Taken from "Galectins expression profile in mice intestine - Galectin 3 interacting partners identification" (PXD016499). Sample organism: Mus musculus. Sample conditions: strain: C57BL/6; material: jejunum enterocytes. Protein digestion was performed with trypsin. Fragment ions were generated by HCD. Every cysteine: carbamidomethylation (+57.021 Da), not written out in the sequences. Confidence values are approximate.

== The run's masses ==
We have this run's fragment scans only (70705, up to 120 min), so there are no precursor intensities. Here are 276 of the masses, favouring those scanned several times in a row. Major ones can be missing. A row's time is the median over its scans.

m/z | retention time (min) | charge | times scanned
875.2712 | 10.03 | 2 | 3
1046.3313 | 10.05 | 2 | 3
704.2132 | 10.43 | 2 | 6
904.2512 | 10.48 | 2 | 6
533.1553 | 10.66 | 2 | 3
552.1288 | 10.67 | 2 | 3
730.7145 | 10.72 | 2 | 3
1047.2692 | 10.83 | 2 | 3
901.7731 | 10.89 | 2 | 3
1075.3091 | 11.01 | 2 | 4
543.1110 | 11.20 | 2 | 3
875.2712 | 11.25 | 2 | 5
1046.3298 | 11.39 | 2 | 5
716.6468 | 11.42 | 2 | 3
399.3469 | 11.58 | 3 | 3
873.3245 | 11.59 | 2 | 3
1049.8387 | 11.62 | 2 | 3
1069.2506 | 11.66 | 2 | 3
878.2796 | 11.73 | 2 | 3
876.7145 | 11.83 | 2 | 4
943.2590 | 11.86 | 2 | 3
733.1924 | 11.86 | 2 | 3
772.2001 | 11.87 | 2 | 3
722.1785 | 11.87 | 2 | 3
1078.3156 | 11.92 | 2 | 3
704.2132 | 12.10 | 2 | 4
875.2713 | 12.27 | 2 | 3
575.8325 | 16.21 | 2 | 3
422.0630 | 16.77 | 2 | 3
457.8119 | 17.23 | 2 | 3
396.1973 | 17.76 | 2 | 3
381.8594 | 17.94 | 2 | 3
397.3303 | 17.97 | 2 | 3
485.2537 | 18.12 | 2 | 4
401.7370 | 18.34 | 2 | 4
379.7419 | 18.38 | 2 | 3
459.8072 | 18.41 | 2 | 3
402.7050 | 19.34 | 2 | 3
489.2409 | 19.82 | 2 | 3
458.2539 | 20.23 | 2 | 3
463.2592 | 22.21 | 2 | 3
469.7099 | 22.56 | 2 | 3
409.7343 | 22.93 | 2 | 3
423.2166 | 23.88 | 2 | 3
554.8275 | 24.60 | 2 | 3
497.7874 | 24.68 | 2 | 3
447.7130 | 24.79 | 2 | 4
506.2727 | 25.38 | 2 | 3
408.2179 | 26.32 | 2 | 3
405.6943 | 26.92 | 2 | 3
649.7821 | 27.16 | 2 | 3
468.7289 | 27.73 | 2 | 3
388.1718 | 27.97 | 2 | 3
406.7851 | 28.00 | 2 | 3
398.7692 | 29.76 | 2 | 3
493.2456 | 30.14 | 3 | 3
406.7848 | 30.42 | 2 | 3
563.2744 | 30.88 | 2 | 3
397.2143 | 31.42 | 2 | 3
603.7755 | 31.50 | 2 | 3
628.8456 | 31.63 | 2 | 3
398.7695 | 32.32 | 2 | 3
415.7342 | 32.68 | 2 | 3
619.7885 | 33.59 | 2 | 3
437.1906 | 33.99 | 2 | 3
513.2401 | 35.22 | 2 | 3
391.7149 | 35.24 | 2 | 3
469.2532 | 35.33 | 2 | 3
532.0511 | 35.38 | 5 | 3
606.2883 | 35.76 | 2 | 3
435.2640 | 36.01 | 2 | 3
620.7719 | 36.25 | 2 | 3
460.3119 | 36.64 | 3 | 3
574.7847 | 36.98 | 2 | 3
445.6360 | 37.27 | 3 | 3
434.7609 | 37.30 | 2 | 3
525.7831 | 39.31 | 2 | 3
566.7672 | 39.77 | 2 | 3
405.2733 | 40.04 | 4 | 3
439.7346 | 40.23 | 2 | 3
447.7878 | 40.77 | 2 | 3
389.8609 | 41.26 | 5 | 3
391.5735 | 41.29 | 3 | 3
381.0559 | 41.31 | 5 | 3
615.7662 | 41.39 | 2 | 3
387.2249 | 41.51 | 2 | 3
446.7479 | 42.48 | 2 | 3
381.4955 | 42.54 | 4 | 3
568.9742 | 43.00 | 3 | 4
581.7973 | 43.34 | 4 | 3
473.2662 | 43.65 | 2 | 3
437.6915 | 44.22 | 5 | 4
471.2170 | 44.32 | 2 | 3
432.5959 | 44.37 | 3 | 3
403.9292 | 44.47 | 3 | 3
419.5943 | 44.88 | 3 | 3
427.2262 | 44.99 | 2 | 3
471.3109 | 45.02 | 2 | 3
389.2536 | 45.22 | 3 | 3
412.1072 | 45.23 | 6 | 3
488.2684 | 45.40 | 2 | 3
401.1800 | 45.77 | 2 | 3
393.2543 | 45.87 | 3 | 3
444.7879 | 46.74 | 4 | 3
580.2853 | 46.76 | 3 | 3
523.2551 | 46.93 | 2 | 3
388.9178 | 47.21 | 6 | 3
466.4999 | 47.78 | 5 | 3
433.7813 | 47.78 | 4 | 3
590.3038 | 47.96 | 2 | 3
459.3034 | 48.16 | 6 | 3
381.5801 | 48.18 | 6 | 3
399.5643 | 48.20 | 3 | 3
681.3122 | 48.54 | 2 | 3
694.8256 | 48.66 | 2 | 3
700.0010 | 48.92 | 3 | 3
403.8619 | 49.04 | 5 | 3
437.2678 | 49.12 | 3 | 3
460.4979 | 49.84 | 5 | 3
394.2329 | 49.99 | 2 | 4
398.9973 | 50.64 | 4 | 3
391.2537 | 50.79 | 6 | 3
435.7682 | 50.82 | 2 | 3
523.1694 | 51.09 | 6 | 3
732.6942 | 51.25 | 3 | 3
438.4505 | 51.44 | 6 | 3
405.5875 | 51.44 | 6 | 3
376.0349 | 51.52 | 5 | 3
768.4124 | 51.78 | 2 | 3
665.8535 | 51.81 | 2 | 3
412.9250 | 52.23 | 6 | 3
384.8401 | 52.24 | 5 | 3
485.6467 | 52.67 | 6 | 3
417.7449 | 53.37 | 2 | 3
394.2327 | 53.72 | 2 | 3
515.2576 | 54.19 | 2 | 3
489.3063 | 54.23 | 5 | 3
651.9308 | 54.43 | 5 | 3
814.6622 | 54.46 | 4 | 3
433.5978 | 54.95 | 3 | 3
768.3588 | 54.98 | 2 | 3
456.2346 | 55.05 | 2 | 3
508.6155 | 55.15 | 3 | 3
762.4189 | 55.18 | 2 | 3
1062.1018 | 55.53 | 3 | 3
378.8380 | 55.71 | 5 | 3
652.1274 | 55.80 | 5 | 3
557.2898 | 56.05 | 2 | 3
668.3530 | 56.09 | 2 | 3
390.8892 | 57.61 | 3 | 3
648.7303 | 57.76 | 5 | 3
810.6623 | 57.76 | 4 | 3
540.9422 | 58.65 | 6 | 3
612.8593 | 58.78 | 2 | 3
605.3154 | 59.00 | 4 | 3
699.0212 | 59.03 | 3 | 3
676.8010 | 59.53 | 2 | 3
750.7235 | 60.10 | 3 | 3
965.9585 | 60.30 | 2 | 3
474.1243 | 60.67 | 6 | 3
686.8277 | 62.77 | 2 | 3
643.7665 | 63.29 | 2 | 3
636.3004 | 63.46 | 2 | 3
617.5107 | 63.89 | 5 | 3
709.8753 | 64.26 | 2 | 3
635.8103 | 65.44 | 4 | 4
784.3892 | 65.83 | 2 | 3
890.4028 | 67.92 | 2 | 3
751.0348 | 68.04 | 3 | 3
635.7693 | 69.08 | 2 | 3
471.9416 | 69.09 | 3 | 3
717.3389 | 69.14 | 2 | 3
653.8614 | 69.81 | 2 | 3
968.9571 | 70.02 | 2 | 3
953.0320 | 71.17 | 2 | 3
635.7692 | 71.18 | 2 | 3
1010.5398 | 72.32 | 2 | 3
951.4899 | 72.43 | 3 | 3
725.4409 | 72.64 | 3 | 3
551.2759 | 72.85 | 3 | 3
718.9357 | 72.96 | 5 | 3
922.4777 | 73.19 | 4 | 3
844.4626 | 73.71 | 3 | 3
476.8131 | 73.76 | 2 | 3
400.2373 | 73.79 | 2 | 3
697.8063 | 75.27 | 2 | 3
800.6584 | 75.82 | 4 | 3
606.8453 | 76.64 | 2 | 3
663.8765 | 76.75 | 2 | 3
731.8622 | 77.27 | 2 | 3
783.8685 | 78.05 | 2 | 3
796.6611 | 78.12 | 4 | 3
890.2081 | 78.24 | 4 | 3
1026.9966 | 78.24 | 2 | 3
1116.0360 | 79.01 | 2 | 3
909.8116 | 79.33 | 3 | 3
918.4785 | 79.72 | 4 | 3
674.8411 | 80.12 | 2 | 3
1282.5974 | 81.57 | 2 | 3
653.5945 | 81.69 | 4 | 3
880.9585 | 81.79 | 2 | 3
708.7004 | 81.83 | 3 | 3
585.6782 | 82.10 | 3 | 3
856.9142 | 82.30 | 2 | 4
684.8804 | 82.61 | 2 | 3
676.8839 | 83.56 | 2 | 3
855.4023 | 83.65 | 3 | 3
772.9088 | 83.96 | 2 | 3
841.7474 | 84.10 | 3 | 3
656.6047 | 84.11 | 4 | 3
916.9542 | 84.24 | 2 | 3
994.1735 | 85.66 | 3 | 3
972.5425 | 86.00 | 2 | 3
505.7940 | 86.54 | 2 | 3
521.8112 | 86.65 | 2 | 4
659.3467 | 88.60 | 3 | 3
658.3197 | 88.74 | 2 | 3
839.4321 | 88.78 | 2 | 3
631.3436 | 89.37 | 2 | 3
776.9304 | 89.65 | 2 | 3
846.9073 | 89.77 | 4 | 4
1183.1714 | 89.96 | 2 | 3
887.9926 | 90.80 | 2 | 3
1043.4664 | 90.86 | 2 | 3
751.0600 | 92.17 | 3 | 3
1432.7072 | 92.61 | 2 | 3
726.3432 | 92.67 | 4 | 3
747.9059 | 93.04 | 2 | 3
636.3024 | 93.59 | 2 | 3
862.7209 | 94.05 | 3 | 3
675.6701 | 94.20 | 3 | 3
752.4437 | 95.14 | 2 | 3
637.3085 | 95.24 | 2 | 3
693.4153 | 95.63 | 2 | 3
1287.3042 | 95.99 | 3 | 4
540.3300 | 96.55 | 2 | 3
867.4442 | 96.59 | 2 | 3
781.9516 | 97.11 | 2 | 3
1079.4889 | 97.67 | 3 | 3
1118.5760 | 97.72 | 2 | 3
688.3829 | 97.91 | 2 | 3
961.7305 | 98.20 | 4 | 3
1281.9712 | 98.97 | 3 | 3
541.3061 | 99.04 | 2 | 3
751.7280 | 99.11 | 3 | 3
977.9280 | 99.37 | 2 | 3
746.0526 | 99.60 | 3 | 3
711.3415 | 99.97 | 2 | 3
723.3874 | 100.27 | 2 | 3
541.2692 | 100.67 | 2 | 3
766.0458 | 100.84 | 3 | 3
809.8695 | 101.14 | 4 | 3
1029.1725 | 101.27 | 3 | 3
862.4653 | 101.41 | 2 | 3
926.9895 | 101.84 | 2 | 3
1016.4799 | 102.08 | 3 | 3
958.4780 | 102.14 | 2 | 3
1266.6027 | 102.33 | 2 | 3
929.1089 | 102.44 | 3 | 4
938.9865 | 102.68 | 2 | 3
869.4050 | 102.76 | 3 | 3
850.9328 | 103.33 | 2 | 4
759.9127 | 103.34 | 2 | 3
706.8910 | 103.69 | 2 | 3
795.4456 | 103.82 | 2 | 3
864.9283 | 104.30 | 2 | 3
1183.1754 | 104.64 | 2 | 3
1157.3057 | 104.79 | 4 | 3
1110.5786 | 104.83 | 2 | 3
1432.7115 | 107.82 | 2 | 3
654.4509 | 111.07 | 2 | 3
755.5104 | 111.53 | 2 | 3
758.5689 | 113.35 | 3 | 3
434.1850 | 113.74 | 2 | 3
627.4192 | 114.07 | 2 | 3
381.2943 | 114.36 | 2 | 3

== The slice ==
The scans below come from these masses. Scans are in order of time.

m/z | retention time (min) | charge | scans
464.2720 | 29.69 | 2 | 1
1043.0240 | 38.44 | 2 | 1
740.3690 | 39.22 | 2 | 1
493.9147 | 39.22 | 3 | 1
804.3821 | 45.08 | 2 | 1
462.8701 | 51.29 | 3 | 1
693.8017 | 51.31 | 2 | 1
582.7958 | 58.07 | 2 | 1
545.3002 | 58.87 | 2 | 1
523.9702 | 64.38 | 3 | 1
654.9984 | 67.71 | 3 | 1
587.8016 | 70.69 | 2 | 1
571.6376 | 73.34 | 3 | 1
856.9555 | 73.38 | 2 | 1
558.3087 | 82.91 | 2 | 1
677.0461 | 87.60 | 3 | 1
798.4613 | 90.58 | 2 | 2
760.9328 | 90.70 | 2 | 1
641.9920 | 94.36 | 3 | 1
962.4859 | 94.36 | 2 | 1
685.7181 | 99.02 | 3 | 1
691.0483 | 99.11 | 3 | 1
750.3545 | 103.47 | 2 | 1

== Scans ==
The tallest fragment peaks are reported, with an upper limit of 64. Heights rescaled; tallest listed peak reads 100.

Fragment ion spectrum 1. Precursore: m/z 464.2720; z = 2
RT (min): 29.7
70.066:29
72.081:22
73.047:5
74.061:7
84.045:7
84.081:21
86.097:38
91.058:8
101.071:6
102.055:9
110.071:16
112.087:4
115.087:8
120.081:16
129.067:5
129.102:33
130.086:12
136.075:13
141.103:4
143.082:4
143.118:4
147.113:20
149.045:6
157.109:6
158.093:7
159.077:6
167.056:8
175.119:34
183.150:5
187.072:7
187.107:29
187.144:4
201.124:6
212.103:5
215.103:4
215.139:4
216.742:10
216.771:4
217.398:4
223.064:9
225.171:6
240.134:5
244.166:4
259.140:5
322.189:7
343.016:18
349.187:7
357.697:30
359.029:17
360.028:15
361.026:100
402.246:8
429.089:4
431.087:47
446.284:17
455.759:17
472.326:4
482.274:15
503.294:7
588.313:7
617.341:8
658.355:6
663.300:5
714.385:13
First choice: RLPDGLTR
Confidence: 90%
Fragment assignments: 86.097 (immonium L/I) | 175.119 (y1) | 70.066 (immonium P) | 455.759 (p-17^2) | 482.274 (b4) | 74.061 (immonium T) | 158.093 (y1-17) | 157.109 (y1-18) | 658.355 (y6) | 259.140 (y2-17) | 112.087 (immonium R-17)

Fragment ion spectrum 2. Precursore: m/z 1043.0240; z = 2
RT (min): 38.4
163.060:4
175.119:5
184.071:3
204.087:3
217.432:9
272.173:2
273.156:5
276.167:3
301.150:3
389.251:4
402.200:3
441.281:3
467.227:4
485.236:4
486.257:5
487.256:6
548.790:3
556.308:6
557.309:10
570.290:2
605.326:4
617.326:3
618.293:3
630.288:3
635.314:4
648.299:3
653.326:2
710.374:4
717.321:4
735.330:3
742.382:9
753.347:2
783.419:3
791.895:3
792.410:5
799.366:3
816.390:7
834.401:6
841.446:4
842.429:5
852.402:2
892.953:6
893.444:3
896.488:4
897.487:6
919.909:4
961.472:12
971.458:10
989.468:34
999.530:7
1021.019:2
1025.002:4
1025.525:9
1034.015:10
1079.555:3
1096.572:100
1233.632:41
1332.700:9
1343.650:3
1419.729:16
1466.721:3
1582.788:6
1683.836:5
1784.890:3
First choice: GSGVTTYSVHPGTVHSELTR
Confidence: 99%
Fragment assignments: 1096.572 (y10) | 1233.632 (y11) | 989.468 (b10) | 1419.729 (y13) | 961.472 (a10) | 971.458 (b10-18) | 1034.015 (p-18^2) | 742.382 (y6) | 1332.700 (y12) | 999.530 (y9) | 892.953 (y16^2) | 1582.788 (y14) | 834.401 (b9-18) | 175.119 (y1) | 842.429 (y15^2) | 273.156 (a4) | 1683.836 (y15) | 841.446 (y7) | 605.326 (y5) | 389.251 (y3) | 485.236 (b6-18) | 710.374 (y13^2) | 467.227 (int. HSEL) | 301.150 (b4) | 402.200 (b5) | 735.330 (b8-18) | 617.326 (y11^2) | 791.895 (y14^2) | 184.071 (b3-18) | 1343.650 (b14) | 276.167 (y2) | 1079.555 (y10-17) | 1784.890 (y16) | 548.790 (y10^2) | 648.299 (b7-18) | 852.402 (b9) | 753.347 (b8)

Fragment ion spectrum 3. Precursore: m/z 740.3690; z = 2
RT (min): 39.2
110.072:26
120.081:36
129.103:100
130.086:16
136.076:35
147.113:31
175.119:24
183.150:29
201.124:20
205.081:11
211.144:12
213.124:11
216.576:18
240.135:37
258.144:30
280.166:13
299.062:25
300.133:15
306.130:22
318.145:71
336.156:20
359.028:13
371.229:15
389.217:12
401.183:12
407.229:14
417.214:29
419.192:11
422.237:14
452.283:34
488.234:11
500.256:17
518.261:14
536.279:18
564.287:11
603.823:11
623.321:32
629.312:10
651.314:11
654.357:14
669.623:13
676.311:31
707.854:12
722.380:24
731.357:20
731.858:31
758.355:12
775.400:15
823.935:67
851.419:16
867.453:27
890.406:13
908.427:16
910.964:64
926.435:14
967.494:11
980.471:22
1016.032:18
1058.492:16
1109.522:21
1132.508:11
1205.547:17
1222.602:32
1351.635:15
First choice: KELEEEVSNFQK
Confidence: 99%
Fragment assignments: 129.103 (y1-18) | 240.135 (b2-18) | 120.081 (immonium F) | 623.321 (y5) | 1222.602 (y10) | 147.113 (y1) | 676.311 (y11^2) | 731.858 (p-17^2) | 258.144 (b2) | 417.214 (y7-18^2) | 722.380 (y6) | 980.471 (y8) | 1109.522 (y9) | 731.357 (p-18^2) | 536.279 (y4) | 1205.547 (b10) | 1058.492 (b9) | 851.419 (y7) | 130.086 (y1-17) | 371.229 (b3) | 1351.635 (y11) | 422.237 (y3) | 926.435 (b8-18) | 758.355 (b6) | 629.312 (b5)

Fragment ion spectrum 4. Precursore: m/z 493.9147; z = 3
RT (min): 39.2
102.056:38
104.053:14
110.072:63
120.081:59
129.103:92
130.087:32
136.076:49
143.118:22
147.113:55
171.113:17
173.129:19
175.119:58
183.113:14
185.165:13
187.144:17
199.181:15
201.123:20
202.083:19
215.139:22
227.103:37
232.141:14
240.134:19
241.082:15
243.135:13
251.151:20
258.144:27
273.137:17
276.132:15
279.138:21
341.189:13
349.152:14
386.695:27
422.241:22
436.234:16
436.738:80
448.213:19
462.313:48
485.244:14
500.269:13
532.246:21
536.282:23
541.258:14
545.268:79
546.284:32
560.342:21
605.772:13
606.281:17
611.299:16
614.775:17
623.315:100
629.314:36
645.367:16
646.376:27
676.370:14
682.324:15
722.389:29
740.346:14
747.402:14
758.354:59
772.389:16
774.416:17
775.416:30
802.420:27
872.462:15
Same neutral mass as scan 3, in a different charge state and at about the same time. The peaks in common include that scan's b2, b5, b6, y1, y3, y4, y5 and y6.
First choice: KELEEEVSNFQK
Confidence: 99%
Fragment assignments: 623.315 (y5) | 129.103 (y1-18) | 758.354 (b6) | 120.081 (immonium F) | 147.113 (y1) | 102.056 (immonium E) | 629.314 (b5) | 130.087 (y1-17) | 722.389 (y6) | 258.144 (b2) | 536.282 (y4) | 422.241 (y3) | 240.134 (b2-18) | 606.281 (y5-17) | 611.299 (b5-18) | 740.346 (b6-18) | 349.152 (int. SNF) | 500.269 (b4)

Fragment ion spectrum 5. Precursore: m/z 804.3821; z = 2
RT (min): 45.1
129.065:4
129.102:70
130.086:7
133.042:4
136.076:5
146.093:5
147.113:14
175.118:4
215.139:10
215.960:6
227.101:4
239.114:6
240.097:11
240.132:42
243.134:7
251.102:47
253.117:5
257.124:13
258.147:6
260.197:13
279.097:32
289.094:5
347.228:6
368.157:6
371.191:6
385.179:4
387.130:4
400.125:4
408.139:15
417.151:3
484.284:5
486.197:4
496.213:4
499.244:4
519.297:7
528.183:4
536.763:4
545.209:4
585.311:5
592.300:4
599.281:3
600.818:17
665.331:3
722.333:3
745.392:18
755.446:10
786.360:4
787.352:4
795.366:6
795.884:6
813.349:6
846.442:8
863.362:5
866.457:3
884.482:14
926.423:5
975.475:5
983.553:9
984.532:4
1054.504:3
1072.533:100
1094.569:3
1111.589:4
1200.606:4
First choice: KENCKSLDEEDLK
Confidence: 30%
Could also be: anything else (70%)
Fragment assignments: 129.102 (y1-18) | 240.132 (b2-18) | 147.113 (y1) | 260.197 (y2) | 130.086 (y1-17) | 795.366 (p-18^2) | 795.884 (p-17^2) | 258.147 (b2) | 975.475 (b8) | 133.042 (immonium C(cam)) | 722.333 (b12-18^2)
Likely interfering peptide: LEQQCQQQQQQVEGLTHSLK, charge 3, m/z 804.06; its peaks: 243.134 (b2) | 347.228 (y3) | 371.191 (b3) | 484.284 (y4) | 755.446 (y7) | 884.482 (y8) | 983.553 (y9)

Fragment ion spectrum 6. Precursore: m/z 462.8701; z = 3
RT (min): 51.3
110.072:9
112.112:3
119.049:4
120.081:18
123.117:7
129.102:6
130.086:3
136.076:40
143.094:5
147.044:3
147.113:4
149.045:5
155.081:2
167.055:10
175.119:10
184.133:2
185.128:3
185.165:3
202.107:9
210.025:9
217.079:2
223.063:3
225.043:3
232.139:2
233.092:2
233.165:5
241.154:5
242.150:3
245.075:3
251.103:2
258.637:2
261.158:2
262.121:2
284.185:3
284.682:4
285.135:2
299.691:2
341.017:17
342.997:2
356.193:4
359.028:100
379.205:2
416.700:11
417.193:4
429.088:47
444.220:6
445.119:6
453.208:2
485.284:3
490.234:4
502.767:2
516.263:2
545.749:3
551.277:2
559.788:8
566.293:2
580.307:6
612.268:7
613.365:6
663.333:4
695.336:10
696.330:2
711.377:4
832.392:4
First choice: YDEFHDYLER
Confidence: 99%
Fragment assignments: 136.076 (immonium Y) | 120.081 (immonium F) | 416.700 (y6^2) | 695.336 (y5) | 175.119 (y1) | 110.072 (immonium H) | 612.268 (y9^2) | 580.307 (y4) | 832.392 (y6) | 490.234 (y7^2) | 545.749 (y8-18^2) | 251.103 (a2)

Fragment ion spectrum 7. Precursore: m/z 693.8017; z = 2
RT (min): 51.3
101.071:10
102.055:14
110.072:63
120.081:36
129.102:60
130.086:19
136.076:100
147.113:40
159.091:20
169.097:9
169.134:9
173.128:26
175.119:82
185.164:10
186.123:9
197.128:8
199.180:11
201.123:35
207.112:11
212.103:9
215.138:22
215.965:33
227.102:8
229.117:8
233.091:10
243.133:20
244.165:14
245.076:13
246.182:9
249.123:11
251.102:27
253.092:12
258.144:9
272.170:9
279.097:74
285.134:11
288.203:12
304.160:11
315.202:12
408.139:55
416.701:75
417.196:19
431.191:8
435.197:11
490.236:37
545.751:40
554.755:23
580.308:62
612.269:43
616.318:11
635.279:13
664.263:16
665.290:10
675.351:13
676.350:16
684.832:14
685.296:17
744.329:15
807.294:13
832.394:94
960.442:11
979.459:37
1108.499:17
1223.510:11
Same neutral mass as scan 6, at another charge and at about the same time. The peaks in common include scan 6's y1, y4, y6, y6^2, y7^2 and y9^2.
First choice: YDEFHDYLER
Confidence: 99%
Fragment assignments: 136.076 (immonium Y) | 832.394 (y6) | 175.119 (y1) | 416.701 (y6^2) | 279.097 (b2) | 110.072 (immonium H) | 580.308 (y4) | 408.139 (b3) | 612.269 (y9^2) | 545.751 (y8-18^2) | 979.459 (y7) | 490.236 (y7^2) | 120.081 (immonium F) | 251.102 (a2) | 554.755 (y8^2) | 215.138 (int. LE-28) | 243.133 (int. LE) | 1108.499 (y8) | 102.055 (immonium E) | 245.076 (int. DE) | 807.294 (b6) | 253.092 (int. HD) | 285.134 (int. FH) | 304.160 (y2)

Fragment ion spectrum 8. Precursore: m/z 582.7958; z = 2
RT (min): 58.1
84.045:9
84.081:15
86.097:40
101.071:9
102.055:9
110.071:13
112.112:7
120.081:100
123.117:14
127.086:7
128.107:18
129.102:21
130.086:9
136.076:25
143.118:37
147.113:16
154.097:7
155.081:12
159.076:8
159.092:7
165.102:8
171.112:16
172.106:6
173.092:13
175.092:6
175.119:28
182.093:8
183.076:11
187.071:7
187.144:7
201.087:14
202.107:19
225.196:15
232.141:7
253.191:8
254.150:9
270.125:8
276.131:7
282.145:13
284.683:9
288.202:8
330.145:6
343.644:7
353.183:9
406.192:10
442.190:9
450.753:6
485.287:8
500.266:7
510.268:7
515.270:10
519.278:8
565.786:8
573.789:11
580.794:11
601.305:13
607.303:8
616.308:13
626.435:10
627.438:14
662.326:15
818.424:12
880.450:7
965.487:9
First choice: QAFGVMNELR
Confidence: 99%
Fragment assignments: 120.081 (immonium F) | 86.097 (immonium L/I) | 175.119 (y1) | 662.326 (y5) | 818.424 (y7) | 183.076 (b2-17) | 573.789 (p-18^2) | 84.045 (immonium E-18) | 965.487 (y8) | 101.071 (a1) | 102.055 (immonium E) | 288.202 (y2) | 182.093 (b2-18) | 330.145 (b3-17) | 172.106 (a2)

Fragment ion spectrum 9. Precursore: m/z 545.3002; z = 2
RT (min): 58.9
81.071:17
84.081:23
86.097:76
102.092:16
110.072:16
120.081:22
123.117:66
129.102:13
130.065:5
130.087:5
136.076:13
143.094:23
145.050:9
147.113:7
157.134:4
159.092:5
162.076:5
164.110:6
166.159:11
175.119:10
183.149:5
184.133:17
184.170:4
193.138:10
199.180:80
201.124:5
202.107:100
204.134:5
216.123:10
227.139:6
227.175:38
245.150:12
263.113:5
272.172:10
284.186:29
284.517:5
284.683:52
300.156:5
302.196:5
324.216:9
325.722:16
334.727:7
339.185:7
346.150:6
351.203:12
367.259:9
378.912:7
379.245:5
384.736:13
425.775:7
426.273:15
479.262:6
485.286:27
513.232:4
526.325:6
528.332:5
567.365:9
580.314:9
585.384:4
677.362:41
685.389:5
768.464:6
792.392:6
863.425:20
First choice: LLADPTGAFGK
Confidence: 99%
Fragment assignments: 199.180 (a2) | 86.097 (immonium L/I) | 677.362 (y7) | 227.175 (b2) | 84.081 (immonium K-17) | 120.081 (immonium F) | 863.425 (y9) | 129.102 (y1-18) | 351.203 (y3) | 580.314 (y6) | 147.113 (y1) | 339.185 (y7^2) | 792.392 (y8) | 479.262 (y5) | 130.087 (y1-17) | 204.134 (y2) | 300.156 (int. LAD)

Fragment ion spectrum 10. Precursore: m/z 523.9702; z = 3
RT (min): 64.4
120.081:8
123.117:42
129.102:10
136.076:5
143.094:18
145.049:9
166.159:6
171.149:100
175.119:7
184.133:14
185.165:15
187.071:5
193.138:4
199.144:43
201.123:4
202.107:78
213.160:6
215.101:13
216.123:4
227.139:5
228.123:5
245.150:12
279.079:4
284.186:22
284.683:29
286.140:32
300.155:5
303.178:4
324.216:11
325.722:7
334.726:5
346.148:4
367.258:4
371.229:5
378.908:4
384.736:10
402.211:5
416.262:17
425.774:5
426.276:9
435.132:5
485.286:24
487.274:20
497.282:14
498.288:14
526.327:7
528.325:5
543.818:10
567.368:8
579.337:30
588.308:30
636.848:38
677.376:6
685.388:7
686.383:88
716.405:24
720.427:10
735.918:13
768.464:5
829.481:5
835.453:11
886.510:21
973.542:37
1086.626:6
First choice: VVVDALSGLKGDLAGR
Confidence: 99%
Fragment assignments: 171.149 (a2) | 686.383 (y14^2) | 199.144 (b2) | 636.848 (y13^2) | 973.542 (y10) | 286.140 (int. VDA) | 588.308 (y6) | 579.337 (y12^2) | 716.405 (y7) | 886.510 (y9) | 487.274 (y10^2) | 416.262 (y4) | 215.101 (int. VD) | 735.918 (y15^2) | 543.818 (y11^2) | 175.119 (y1) | 677.376 (y14-18^2) | 1086.626 (y11) | 371.229 (int. LSGL) | 829.481 (y8) | 300.155 (int. DAL) | 187.071 (int. DA) | 201.123 (int. LS) | 303.178 (y3)

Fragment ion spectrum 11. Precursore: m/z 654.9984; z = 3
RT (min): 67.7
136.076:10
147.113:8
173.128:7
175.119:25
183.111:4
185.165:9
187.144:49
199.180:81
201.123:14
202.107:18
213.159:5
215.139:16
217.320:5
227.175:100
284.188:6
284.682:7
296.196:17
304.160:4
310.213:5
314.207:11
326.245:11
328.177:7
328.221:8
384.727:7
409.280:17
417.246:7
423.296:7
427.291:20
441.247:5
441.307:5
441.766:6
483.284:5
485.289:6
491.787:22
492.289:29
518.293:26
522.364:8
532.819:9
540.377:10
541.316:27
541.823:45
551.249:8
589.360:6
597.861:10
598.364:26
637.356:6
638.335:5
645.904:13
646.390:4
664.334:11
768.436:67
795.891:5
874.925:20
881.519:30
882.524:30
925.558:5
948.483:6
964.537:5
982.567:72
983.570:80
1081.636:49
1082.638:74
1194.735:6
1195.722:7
First choice: TISANGDKDIGNIISDAMK
Confidence: 80%
Could also be: anything else (20%)
Fragment assignments: 187.144 (a2) | 874.925 (y17^2) | 215.139 (b2) | 664.334 (y6) | 551.249 (y5) | 147.113 (y1) | 948.483 (y9) | 795.891 (y15^2)

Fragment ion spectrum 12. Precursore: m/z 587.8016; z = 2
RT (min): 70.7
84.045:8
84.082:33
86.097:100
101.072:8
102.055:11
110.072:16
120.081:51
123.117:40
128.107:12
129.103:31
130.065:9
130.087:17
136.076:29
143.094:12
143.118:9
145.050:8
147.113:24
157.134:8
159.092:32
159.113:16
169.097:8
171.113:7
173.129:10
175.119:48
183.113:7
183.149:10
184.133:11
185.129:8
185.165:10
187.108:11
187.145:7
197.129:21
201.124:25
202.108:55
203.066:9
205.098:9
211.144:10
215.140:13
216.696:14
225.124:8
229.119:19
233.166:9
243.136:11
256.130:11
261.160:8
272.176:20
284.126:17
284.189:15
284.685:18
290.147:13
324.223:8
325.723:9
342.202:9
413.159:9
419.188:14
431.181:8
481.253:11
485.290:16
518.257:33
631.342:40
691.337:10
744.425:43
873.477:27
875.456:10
First choice: N(deam)SVELLVEDR
Confidence: 98%
Fragment assignments: 86.097 (immonium L/I) | 175.119 (y1) | 744.425 (y6) | 631.342 (y5) | 518.257 (y4) | 873.477 (y7) | 284.126 (b3-18) | 419.188 (y3) | 290.147 (y2) | 102.055 (immonium E) | 203.066 (b2) | 342.202 (int. VEL) | 84.045 (immonium E-18) | 431.181 (b4)

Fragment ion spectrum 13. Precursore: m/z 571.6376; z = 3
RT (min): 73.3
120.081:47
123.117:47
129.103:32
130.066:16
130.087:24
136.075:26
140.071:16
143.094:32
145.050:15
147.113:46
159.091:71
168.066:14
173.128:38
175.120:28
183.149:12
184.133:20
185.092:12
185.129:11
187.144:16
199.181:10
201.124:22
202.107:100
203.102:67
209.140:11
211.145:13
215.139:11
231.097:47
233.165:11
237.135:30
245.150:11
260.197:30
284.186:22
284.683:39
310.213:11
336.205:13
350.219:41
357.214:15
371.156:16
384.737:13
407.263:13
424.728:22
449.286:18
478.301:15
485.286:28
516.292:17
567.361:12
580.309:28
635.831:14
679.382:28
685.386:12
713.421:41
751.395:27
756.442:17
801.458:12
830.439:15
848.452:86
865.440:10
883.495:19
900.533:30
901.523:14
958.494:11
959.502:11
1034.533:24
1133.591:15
First choice: TEIVHVWPGTDAFLK
Confidence: 99%
Fragment assignments: 848.452 (y8) | 159.091 (immonium W) | 203.102 (a2) | 231.097 (b2) | 120.081 (immonium F) | 147.113 (y1) | 350.219 (int. IVH) | 129.103 (y1-18) | 260.197 (y2) | 580.309 (b5) | 679.382 (b6) | 751.395 (y7) | 1034.533 (y9) | 130.087 (y1-17) | 424.728 (y8^2) | 449.286 (int. IVHV) | 371.156 (int. PGTD) | 1133.591 (y10) | 830.439 (y8-18) | 478.301 (y4) | 635.831 (y11^2) | 336.205 (int. VHV) | 407.263 (y3) | 865.440 (b7)

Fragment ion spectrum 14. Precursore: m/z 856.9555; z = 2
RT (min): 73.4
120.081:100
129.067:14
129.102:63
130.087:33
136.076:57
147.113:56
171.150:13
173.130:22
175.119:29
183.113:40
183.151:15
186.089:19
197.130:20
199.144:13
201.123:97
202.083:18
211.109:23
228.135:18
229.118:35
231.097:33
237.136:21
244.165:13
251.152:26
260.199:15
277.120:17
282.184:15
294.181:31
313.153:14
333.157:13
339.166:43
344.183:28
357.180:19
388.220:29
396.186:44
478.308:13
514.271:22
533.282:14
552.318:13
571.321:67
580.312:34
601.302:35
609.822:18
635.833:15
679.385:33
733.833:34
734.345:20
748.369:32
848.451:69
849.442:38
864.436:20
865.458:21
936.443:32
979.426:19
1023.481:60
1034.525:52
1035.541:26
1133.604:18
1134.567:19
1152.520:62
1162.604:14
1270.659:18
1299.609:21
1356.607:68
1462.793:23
Same neutral mass as scan 13, in a different charge state and at about the same time. Shared peaks include that scan's b7, y1, y2, y4, y8, y9, y10 and y11^2.
First choice: TEIVHVWPGTDAFLK
Confidence: 99%
Fragment assignments: 120.081 (immonium F) | 848.451 (y8) | 129.102 (y1-18) | 147.113 (y1) | 1034.525 (y9) | 580.312 (b5) | 679.385 (b6) | 130.087 (y1-17) | 231.097 (b2) | 344.183 (b3) | 865.458 (b7) | 1133.604 (y10) | 1270.659 (y11) | 260.199 (y2) | 635.833 (y11^2) | 552.318 (a5) | 478.308 (y4)

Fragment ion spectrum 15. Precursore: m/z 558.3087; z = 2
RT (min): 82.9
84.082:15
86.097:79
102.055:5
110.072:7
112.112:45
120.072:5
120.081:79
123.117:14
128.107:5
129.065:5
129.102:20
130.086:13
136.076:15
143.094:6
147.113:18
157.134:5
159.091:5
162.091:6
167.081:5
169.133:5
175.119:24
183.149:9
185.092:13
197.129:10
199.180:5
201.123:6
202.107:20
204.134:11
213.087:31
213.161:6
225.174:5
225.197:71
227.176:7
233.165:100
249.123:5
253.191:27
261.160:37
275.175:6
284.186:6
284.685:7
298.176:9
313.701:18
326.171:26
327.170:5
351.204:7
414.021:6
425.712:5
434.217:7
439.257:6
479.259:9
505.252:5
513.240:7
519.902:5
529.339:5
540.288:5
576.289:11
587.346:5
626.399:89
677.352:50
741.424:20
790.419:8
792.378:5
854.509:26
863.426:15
Against scan 9, the neutral mass is about 26.02 Da heavier. The peaks in common include that scan's y1, y2, y3, y5, y7, y8 and y9. Shifted by that mass: scan 9's b2 to 253.191.
First choice: (+26)-LLADPTGAFGK
Confidence: 85%
Could also be: anything else (15%)
Fragment assignments: 120.081 (immonium F) | 86.097 (immonium L/I) | 225.197 (a2) | 677.352 (y7) | 112.112 (a1) | 253.191 (b2) | 129.102 (y1-18) | 147.113 (y1) | 863.426 (y9) | 84.082 (immonium K-17) | 130.086 (y1-17) | 204.134 (y2) | 479.259 (y5) | 351.204 (y3) | 439.257 (b4) | 792.378 (y8)

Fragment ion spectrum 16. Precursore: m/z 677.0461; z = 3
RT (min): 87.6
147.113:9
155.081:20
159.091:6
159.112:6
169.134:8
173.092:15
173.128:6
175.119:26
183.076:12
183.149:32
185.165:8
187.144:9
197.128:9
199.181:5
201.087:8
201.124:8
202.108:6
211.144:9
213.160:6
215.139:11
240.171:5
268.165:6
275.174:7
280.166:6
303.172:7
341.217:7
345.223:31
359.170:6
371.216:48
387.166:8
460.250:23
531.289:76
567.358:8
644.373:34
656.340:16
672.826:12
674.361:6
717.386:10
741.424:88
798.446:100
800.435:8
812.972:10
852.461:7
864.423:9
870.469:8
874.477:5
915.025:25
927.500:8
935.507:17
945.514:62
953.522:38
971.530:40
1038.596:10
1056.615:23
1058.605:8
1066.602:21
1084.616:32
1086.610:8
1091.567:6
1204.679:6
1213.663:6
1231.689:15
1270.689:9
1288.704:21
First choice: EAGFLRPVTIFGPIADVAR
Confidence: 99%
Fragment assignments: 798.446 (y8) | 741.424 (y7) | 531.289 (y5) | 945.514 (y9) | 371.216 (y7^2) | 971.530 (b9) | 953.522 (b9-18) | 644.373 (y6) | 183.149 (int. PI-28) | 1084.616 (b10) | 345.223 (y3) | 175.119 (y1) | 915.025 (y17^2) | 460.250 (y4) | 1056.615 (a10) | 1066.602 (b10-18) | 1288.704 (b12) | 155.081 (int. GP) | 1231.689 (b11) | 173.092 (a2) | 183.076 (b2-18) | 215.139 (int. TI) | 812.972 (y15^2) | 211.144 (int. PI) | 187.144 (int. TI-28) | 1270.689 (b12-18) | 197.128 (int. PV) | 201.087 (b2) | 387.166 (b4-18) | 169.134 (int. PV-28) | 927.500 (y9-18) | 201.124 (int. VT) | 1058.605 (y10) | 268.165 (int. GPI) | 674.361 (b6) | 173.128 (int. VT-28) | 1213.663 (b11-18)

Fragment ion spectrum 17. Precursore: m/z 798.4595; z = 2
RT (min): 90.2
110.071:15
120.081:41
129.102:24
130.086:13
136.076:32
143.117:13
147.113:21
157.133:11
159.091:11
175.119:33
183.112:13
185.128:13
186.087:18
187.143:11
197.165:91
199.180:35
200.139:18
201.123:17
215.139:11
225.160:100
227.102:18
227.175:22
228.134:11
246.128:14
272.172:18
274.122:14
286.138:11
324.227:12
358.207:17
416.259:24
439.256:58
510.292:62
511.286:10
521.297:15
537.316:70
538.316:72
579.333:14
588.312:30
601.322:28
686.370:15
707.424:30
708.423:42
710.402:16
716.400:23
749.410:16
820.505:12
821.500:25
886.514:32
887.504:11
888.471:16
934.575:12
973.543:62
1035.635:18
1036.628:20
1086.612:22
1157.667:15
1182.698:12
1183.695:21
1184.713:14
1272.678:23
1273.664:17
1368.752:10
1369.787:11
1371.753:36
Against scan 10, the neutral mass is about 26.02 Da heavier. The peaks in common include scan 10's y4, y6, y7, y9, y10, y11, y12^2 and y14^2. Shifted by that mass: scan 10's b2 to 225.160.
First choice: (+26)-VVVDALSGLKGDLAGR
Confidence: 85%
Could also be: anything else (15%)
Fragment assignments: 225.160 (b2) | 197.165 (a2) | 510.292 (b5) | 973.543 (y10) | 439.256 (b4) | 1371.753 (y14) | 175.119 (y1) | 886.514 (y9) | 588.312 (y6) | 416.259 (y4) | 1272.678 (y13) | 716.400 (y7) | 1086.612 (y11) | 201.123 (int. LS) | 749.410 (b8-18) | 710.402 (b7) | 686.370 (y14^2) | 1157.667 (y12) | 579.333 (y12^2) | 183.112 (int. LS-18) | 185.128 (int. AL) | 324.227 (b3) | 157.133 (int. AL-28) | 286.138 (int. VDA)

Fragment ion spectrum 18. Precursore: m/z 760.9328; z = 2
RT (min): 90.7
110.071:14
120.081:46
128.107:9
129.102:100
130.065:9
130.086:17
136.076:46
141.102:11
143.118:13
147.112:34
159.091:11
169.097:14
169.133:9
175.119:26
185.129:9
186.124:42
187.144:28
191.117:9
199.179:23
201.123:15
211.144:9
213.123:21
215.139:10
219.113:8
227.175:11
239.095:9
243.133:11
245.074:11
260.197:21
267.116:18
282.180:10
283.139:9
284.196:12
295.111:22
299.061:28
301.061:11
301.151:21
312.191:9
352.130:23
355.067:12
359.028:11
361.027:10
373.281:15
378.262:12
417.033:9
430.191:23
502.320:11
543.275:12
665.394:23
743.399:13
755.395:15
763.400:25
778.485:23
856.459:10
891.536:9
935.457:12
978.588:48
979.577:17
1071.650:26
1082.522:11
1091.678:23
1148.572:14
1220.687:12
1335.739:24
First choice: GKDELSLLYELLK
Confidence: 99%
Fragment assignments: 129.102 (y1-18) | 978.588 (y8) | 136.076 (immonium Y) | 186.124 (b2) | 147.112 (y1) | 1335.739 (y11) | 430.191 (b4) | 1091.678 (y9) | 778.485 (y6) | 665.394 (y5) | 301.151 (b3) | 260.197 (y2) | 130.086 (y1-17) | 373.281 (y3) | 1148.572 (b10) | 169.097 (b2-17) | 743.399 (b7) | 543.275 (b5) | 502.320 (y4) | 283.139 (b3-18)

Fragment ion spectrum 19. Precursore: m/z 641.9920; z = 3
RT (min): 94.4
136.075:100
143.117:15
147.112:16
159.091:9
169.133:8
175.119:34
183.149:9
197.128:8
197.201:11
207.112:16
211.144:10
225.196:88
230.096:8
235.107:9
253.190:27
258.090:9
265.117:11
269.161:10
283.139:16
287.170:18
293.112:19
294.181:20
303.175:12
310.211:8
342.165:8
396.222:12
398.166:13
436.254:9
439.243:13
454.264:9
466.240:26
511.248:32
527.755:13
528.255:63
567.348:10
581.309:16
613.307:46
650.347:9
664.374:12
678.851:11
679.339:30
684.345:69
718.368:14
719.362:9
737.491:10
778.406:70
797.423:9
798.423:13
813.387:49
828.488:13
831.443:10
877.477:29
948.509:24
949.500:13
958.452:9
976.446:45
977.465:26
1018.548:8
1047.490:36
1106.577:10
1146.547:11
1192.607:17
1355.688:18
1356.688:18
First choice: DPGQLPAVVAYEAFYQR
Confidence: 99%
Fragment assignments: 136.075 (immonium Y) | 778.406 (b8) | 684.345 (y5) | 813.387 (y6) | 613.307 (y4) | 976.446 (y7) | 1047.490 (y8) | 175.119 (y1) | 511.248 (b5) | 679.339 (b7) | 877.477 (b9) | 466.240 (y3) | 948.509 (b10) | 293.112 (int. YE) | 207.112 (int. AY-28) | 283.139 (int. PGQ) | 398.166 (b4) | 303.175 (y2) | 396.222 (int. PGQL) | 265.117 (int. YE-28) | 1146.547 (y9) | 211.144 (int. LP) | 235.107 (int. AY) | 183.149 (int. LP-28)

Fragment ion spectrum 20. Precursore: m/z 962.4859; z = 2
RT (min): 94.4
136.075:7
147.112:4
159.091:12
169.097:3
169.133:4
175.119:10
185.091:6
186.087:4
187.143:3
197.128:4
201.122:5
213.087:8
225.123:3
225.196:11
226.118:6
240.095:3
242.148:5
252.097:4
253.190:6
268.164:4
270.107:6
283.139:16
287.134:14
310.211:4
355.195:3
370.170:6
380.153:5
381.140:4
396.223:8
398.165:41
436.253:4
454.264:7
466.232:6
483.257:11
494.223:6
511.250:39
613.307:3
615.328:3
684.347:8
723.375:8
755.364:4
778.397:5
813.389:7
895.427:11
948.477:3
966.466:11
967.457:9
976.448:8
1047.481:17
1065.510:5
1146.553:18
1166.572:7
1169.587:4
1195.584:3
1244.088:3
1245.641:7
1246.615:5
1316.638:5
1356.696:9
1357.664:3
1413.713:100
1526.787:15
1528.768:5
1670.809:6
The same neutral mass as scan 19, at another charge and at about the same time. The peaks in common include scan 19's y1, y3, y4, y5, y6, y7, y8 and y9.
First choice: DPGQLPAVVAYEAFYQR
Confidence: 99%
Fragment assignments: 1413.713 (y12) | 398.165 (b4) | 511.250 (b5) | 1146.553 (y9) | 1047.481 (y8) | 283.139 (int. PGQ) | 1526.787 (y13) | 483.257 (a5) | 175.119 (y1) | 396.223 (int. PGQL) | 976.448 (y7) | 684.347 (y5) | 213.087 (b2) | 813.389 (y6) | 1245.641 (y10) | 136.075 (immonium Y) | 466.232 (y3) | 494.223 (b5-17) | 185.091 (a2) | 370.170 (a4) | 270.107 (b3) | 242.148 (int. QL) | 380.153 (b4-18) | 778.397 (b8) | 1316.638 (y11) | 186.087 (int. GQ) | 268.164 (int. PAV) | 381.140 (b4-17) | 252.097 (b3-18) | 169.097 (int. PA) | 613.307 (y4)

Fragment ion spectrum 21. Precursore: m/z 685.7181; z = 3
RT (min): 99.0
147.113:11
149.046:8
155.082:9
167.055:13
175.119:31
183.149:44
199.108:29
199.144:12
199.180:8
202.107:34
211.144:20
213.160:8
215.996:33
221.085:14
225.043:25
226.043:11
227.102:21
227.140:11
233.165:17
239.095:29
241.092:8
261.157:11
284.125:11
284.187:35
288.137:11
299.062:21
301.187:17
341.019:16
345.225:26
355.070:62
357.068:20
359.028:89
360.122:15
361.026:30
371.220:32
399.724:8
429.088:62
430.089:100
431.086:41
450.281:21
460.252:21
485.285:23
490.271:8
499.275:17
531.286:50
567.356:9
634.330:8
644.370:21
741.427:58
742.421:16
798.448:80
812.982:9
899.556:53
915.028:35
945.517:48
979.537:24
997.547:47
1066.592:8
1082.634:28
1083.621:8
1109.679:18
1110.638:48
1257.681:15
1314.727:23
Against scan 16, the neutral mass is about 26.02 Da heavier. Recurring here: that scan's y5, y6, y7, y7^2, y8, y9, y15^2 and y17^2. Shifted by that mass: scan 16's b2 to 227.102, b9 to 997.547, b10 to 1110.638, b11 to 1257.681, b12 to 1314.727.
First choice: (+26)-EAGFLRPVTIFGPIADVAR
Confidence: 80%
Could also be: anything else (20%)
Fragment assignments: 798.448 (y8) | 741.427 (y7) | 531.286 (y5) | 945.517 (y9) | 1110.638 (b10) | 997.547 (b9) | 915.028 (y17^2) | 371.220 (y7^2) | 175.119 (y1) | 199.108 (a2) | 1082.634 (a10) | 345.225 (y3) | 979.537 (b9-18) | 1314.727 (b12) | 460.252 (y4) | 644.370 (y6) | 227.102 (b2) | 499.275 (b9^2) | 1257.681 (b11) | 284.125 (b3) | 812.982 (y15^2) | 399.724 (y8^2) | 490.271 (b9-18^2)

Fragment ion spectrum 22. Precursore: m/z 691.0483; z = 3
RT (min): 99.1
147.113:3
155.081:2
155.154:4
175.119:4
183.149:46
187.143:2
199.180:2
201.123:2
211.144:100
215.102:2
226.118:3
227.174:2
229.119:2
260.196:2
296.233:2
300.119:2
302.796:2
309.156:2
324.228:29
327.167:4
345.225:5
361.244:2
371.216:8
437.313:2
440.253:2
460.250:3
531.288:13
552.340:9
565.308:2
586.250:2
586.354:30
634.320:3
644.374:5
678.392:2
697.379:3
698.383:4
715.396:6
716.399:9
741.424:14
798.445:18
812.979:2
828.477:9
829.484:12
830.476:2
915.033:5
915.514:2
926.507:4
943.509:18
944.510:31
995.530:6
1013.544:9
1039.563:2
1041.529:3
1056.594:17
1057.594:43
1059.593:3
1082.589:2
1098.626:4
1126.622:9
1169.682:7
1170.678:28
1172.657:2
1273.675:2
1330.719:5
Relative to scan 16, the neutral mass is about 42.01 Da heavier. The peaks in common include that scan's y4, y5, y6, y7, y7^2, y8, y15^2 and y17^2. Shifted by that mass: that scan's b9 to 1013.544, b10 to 1126.622, b11 to 1273.675, b12 to 1330.719.
First choice: (ac)-EAGFLRPVTIFGPIADVAR
Confidence: 85%
Could also be: anything else (15%)
Fragment assignments: 798.445 (y8) | 741.424 (y7) | 531.288 (y5) | 1013.544 (b9) | 1126.622 (b10) | 371.216 (y7^2) | 995.530 (b9-18) | 915.033 (y17^2) | 345.225 (y3) | 1330.719 (b12) | 644.374 (y6) | 175.119 (y1) | 1098.626 (a10) | 460.250 (y4) | 812.979 (y15^2) | 215.102 (a2) | 300.119 (b3) | 1273.675 (b11) | 678.392 (y13^2)

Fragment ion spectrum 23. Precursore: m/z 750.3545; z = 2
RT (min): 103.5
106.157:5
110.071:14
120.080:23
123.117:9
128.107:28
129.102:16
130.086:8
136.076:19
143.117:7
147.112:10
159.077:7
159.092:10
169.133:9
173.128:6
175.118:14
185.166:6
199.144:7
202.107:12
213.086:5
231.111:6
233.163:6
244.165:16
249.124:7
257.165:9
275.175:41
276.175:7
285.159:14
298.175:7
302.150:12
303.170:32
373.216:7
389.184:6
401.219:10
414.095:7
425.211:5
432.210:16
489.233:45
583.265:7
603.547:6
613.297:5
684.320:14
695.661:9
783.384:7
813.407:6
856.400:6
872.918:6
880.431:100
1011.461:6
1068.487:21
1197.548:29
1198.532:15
First choice: (ac)-IFEGMPVTFTCR
Confidence: 90%
Fragment assignments: 880.431 (y7) | 489.233 (b4) | 275.175 (a2) | 303.170 (b2) | 1197.548 (y10) | 128.107 (a1) | 120.080 (immonium F) | 1068.487 (y9) | 432.210 (b3) | 175.118 (y1) | 684.320 (y5) | 285.159 (b2-18) | 783.384 (y6) | 249.124 (int. TF) | 583.265 (y4) | 298.175 (int. PVT) | 231.111 (int. TF-18) | 1011.461 (y8)

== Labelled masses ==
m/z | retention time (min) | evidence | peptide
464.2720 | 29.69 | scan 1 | RLPDGLTR
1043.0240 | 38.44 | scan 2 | GSGVTTYSVHPGTVHSELTR
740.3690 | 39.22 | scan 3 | KELEEEVSNFQK
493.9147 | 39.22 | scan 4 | KELEEEVSNFQK
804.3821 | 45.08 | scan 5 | KENCKSLDEEDLK (only a guess)
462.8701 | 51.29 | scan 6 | YDEFHDYLER
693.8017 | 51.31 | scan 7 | YDEFHDYLER
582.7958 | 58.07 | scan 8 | QAFGVMNELR
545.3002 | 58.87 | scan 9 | LLADPTGAFGK
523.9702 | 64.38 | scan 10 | VVVDALSGLKGDLAGR
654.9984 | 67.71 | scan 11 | TISANGDKDIGNIISDAMK (uncertain)
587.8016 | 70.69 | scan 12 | N(deam)SVELLVEDR
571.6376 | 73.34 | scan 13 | TEIVHVWPGTDAFLK
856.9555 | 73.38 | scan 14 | TEIVHVWPGTDAFLK
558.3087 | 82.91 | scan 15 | (+26)-LLADPTGAFGK
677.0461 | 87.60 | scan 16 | EAGFLRPVTIFGPIADVAR
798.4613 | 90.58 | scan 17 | (+26)-VVVDALSGLKGDLAGR
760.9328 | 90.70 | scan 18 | GKDELSLLYELLK
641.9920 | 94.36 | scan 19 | DPGQLPAVVAYEAFYQR
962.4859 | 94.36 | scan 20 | DPGQLPAVVAYEAFYQR
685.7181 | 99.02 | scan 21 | (+26)-EAGFLRPVTIFGPIADVAR (uncertain)
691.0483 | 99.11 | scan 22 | (ac)-EAGFLRPVTIFGPIADVAR
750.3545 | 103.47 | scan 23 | (ac)-IFEGMPVTFTCR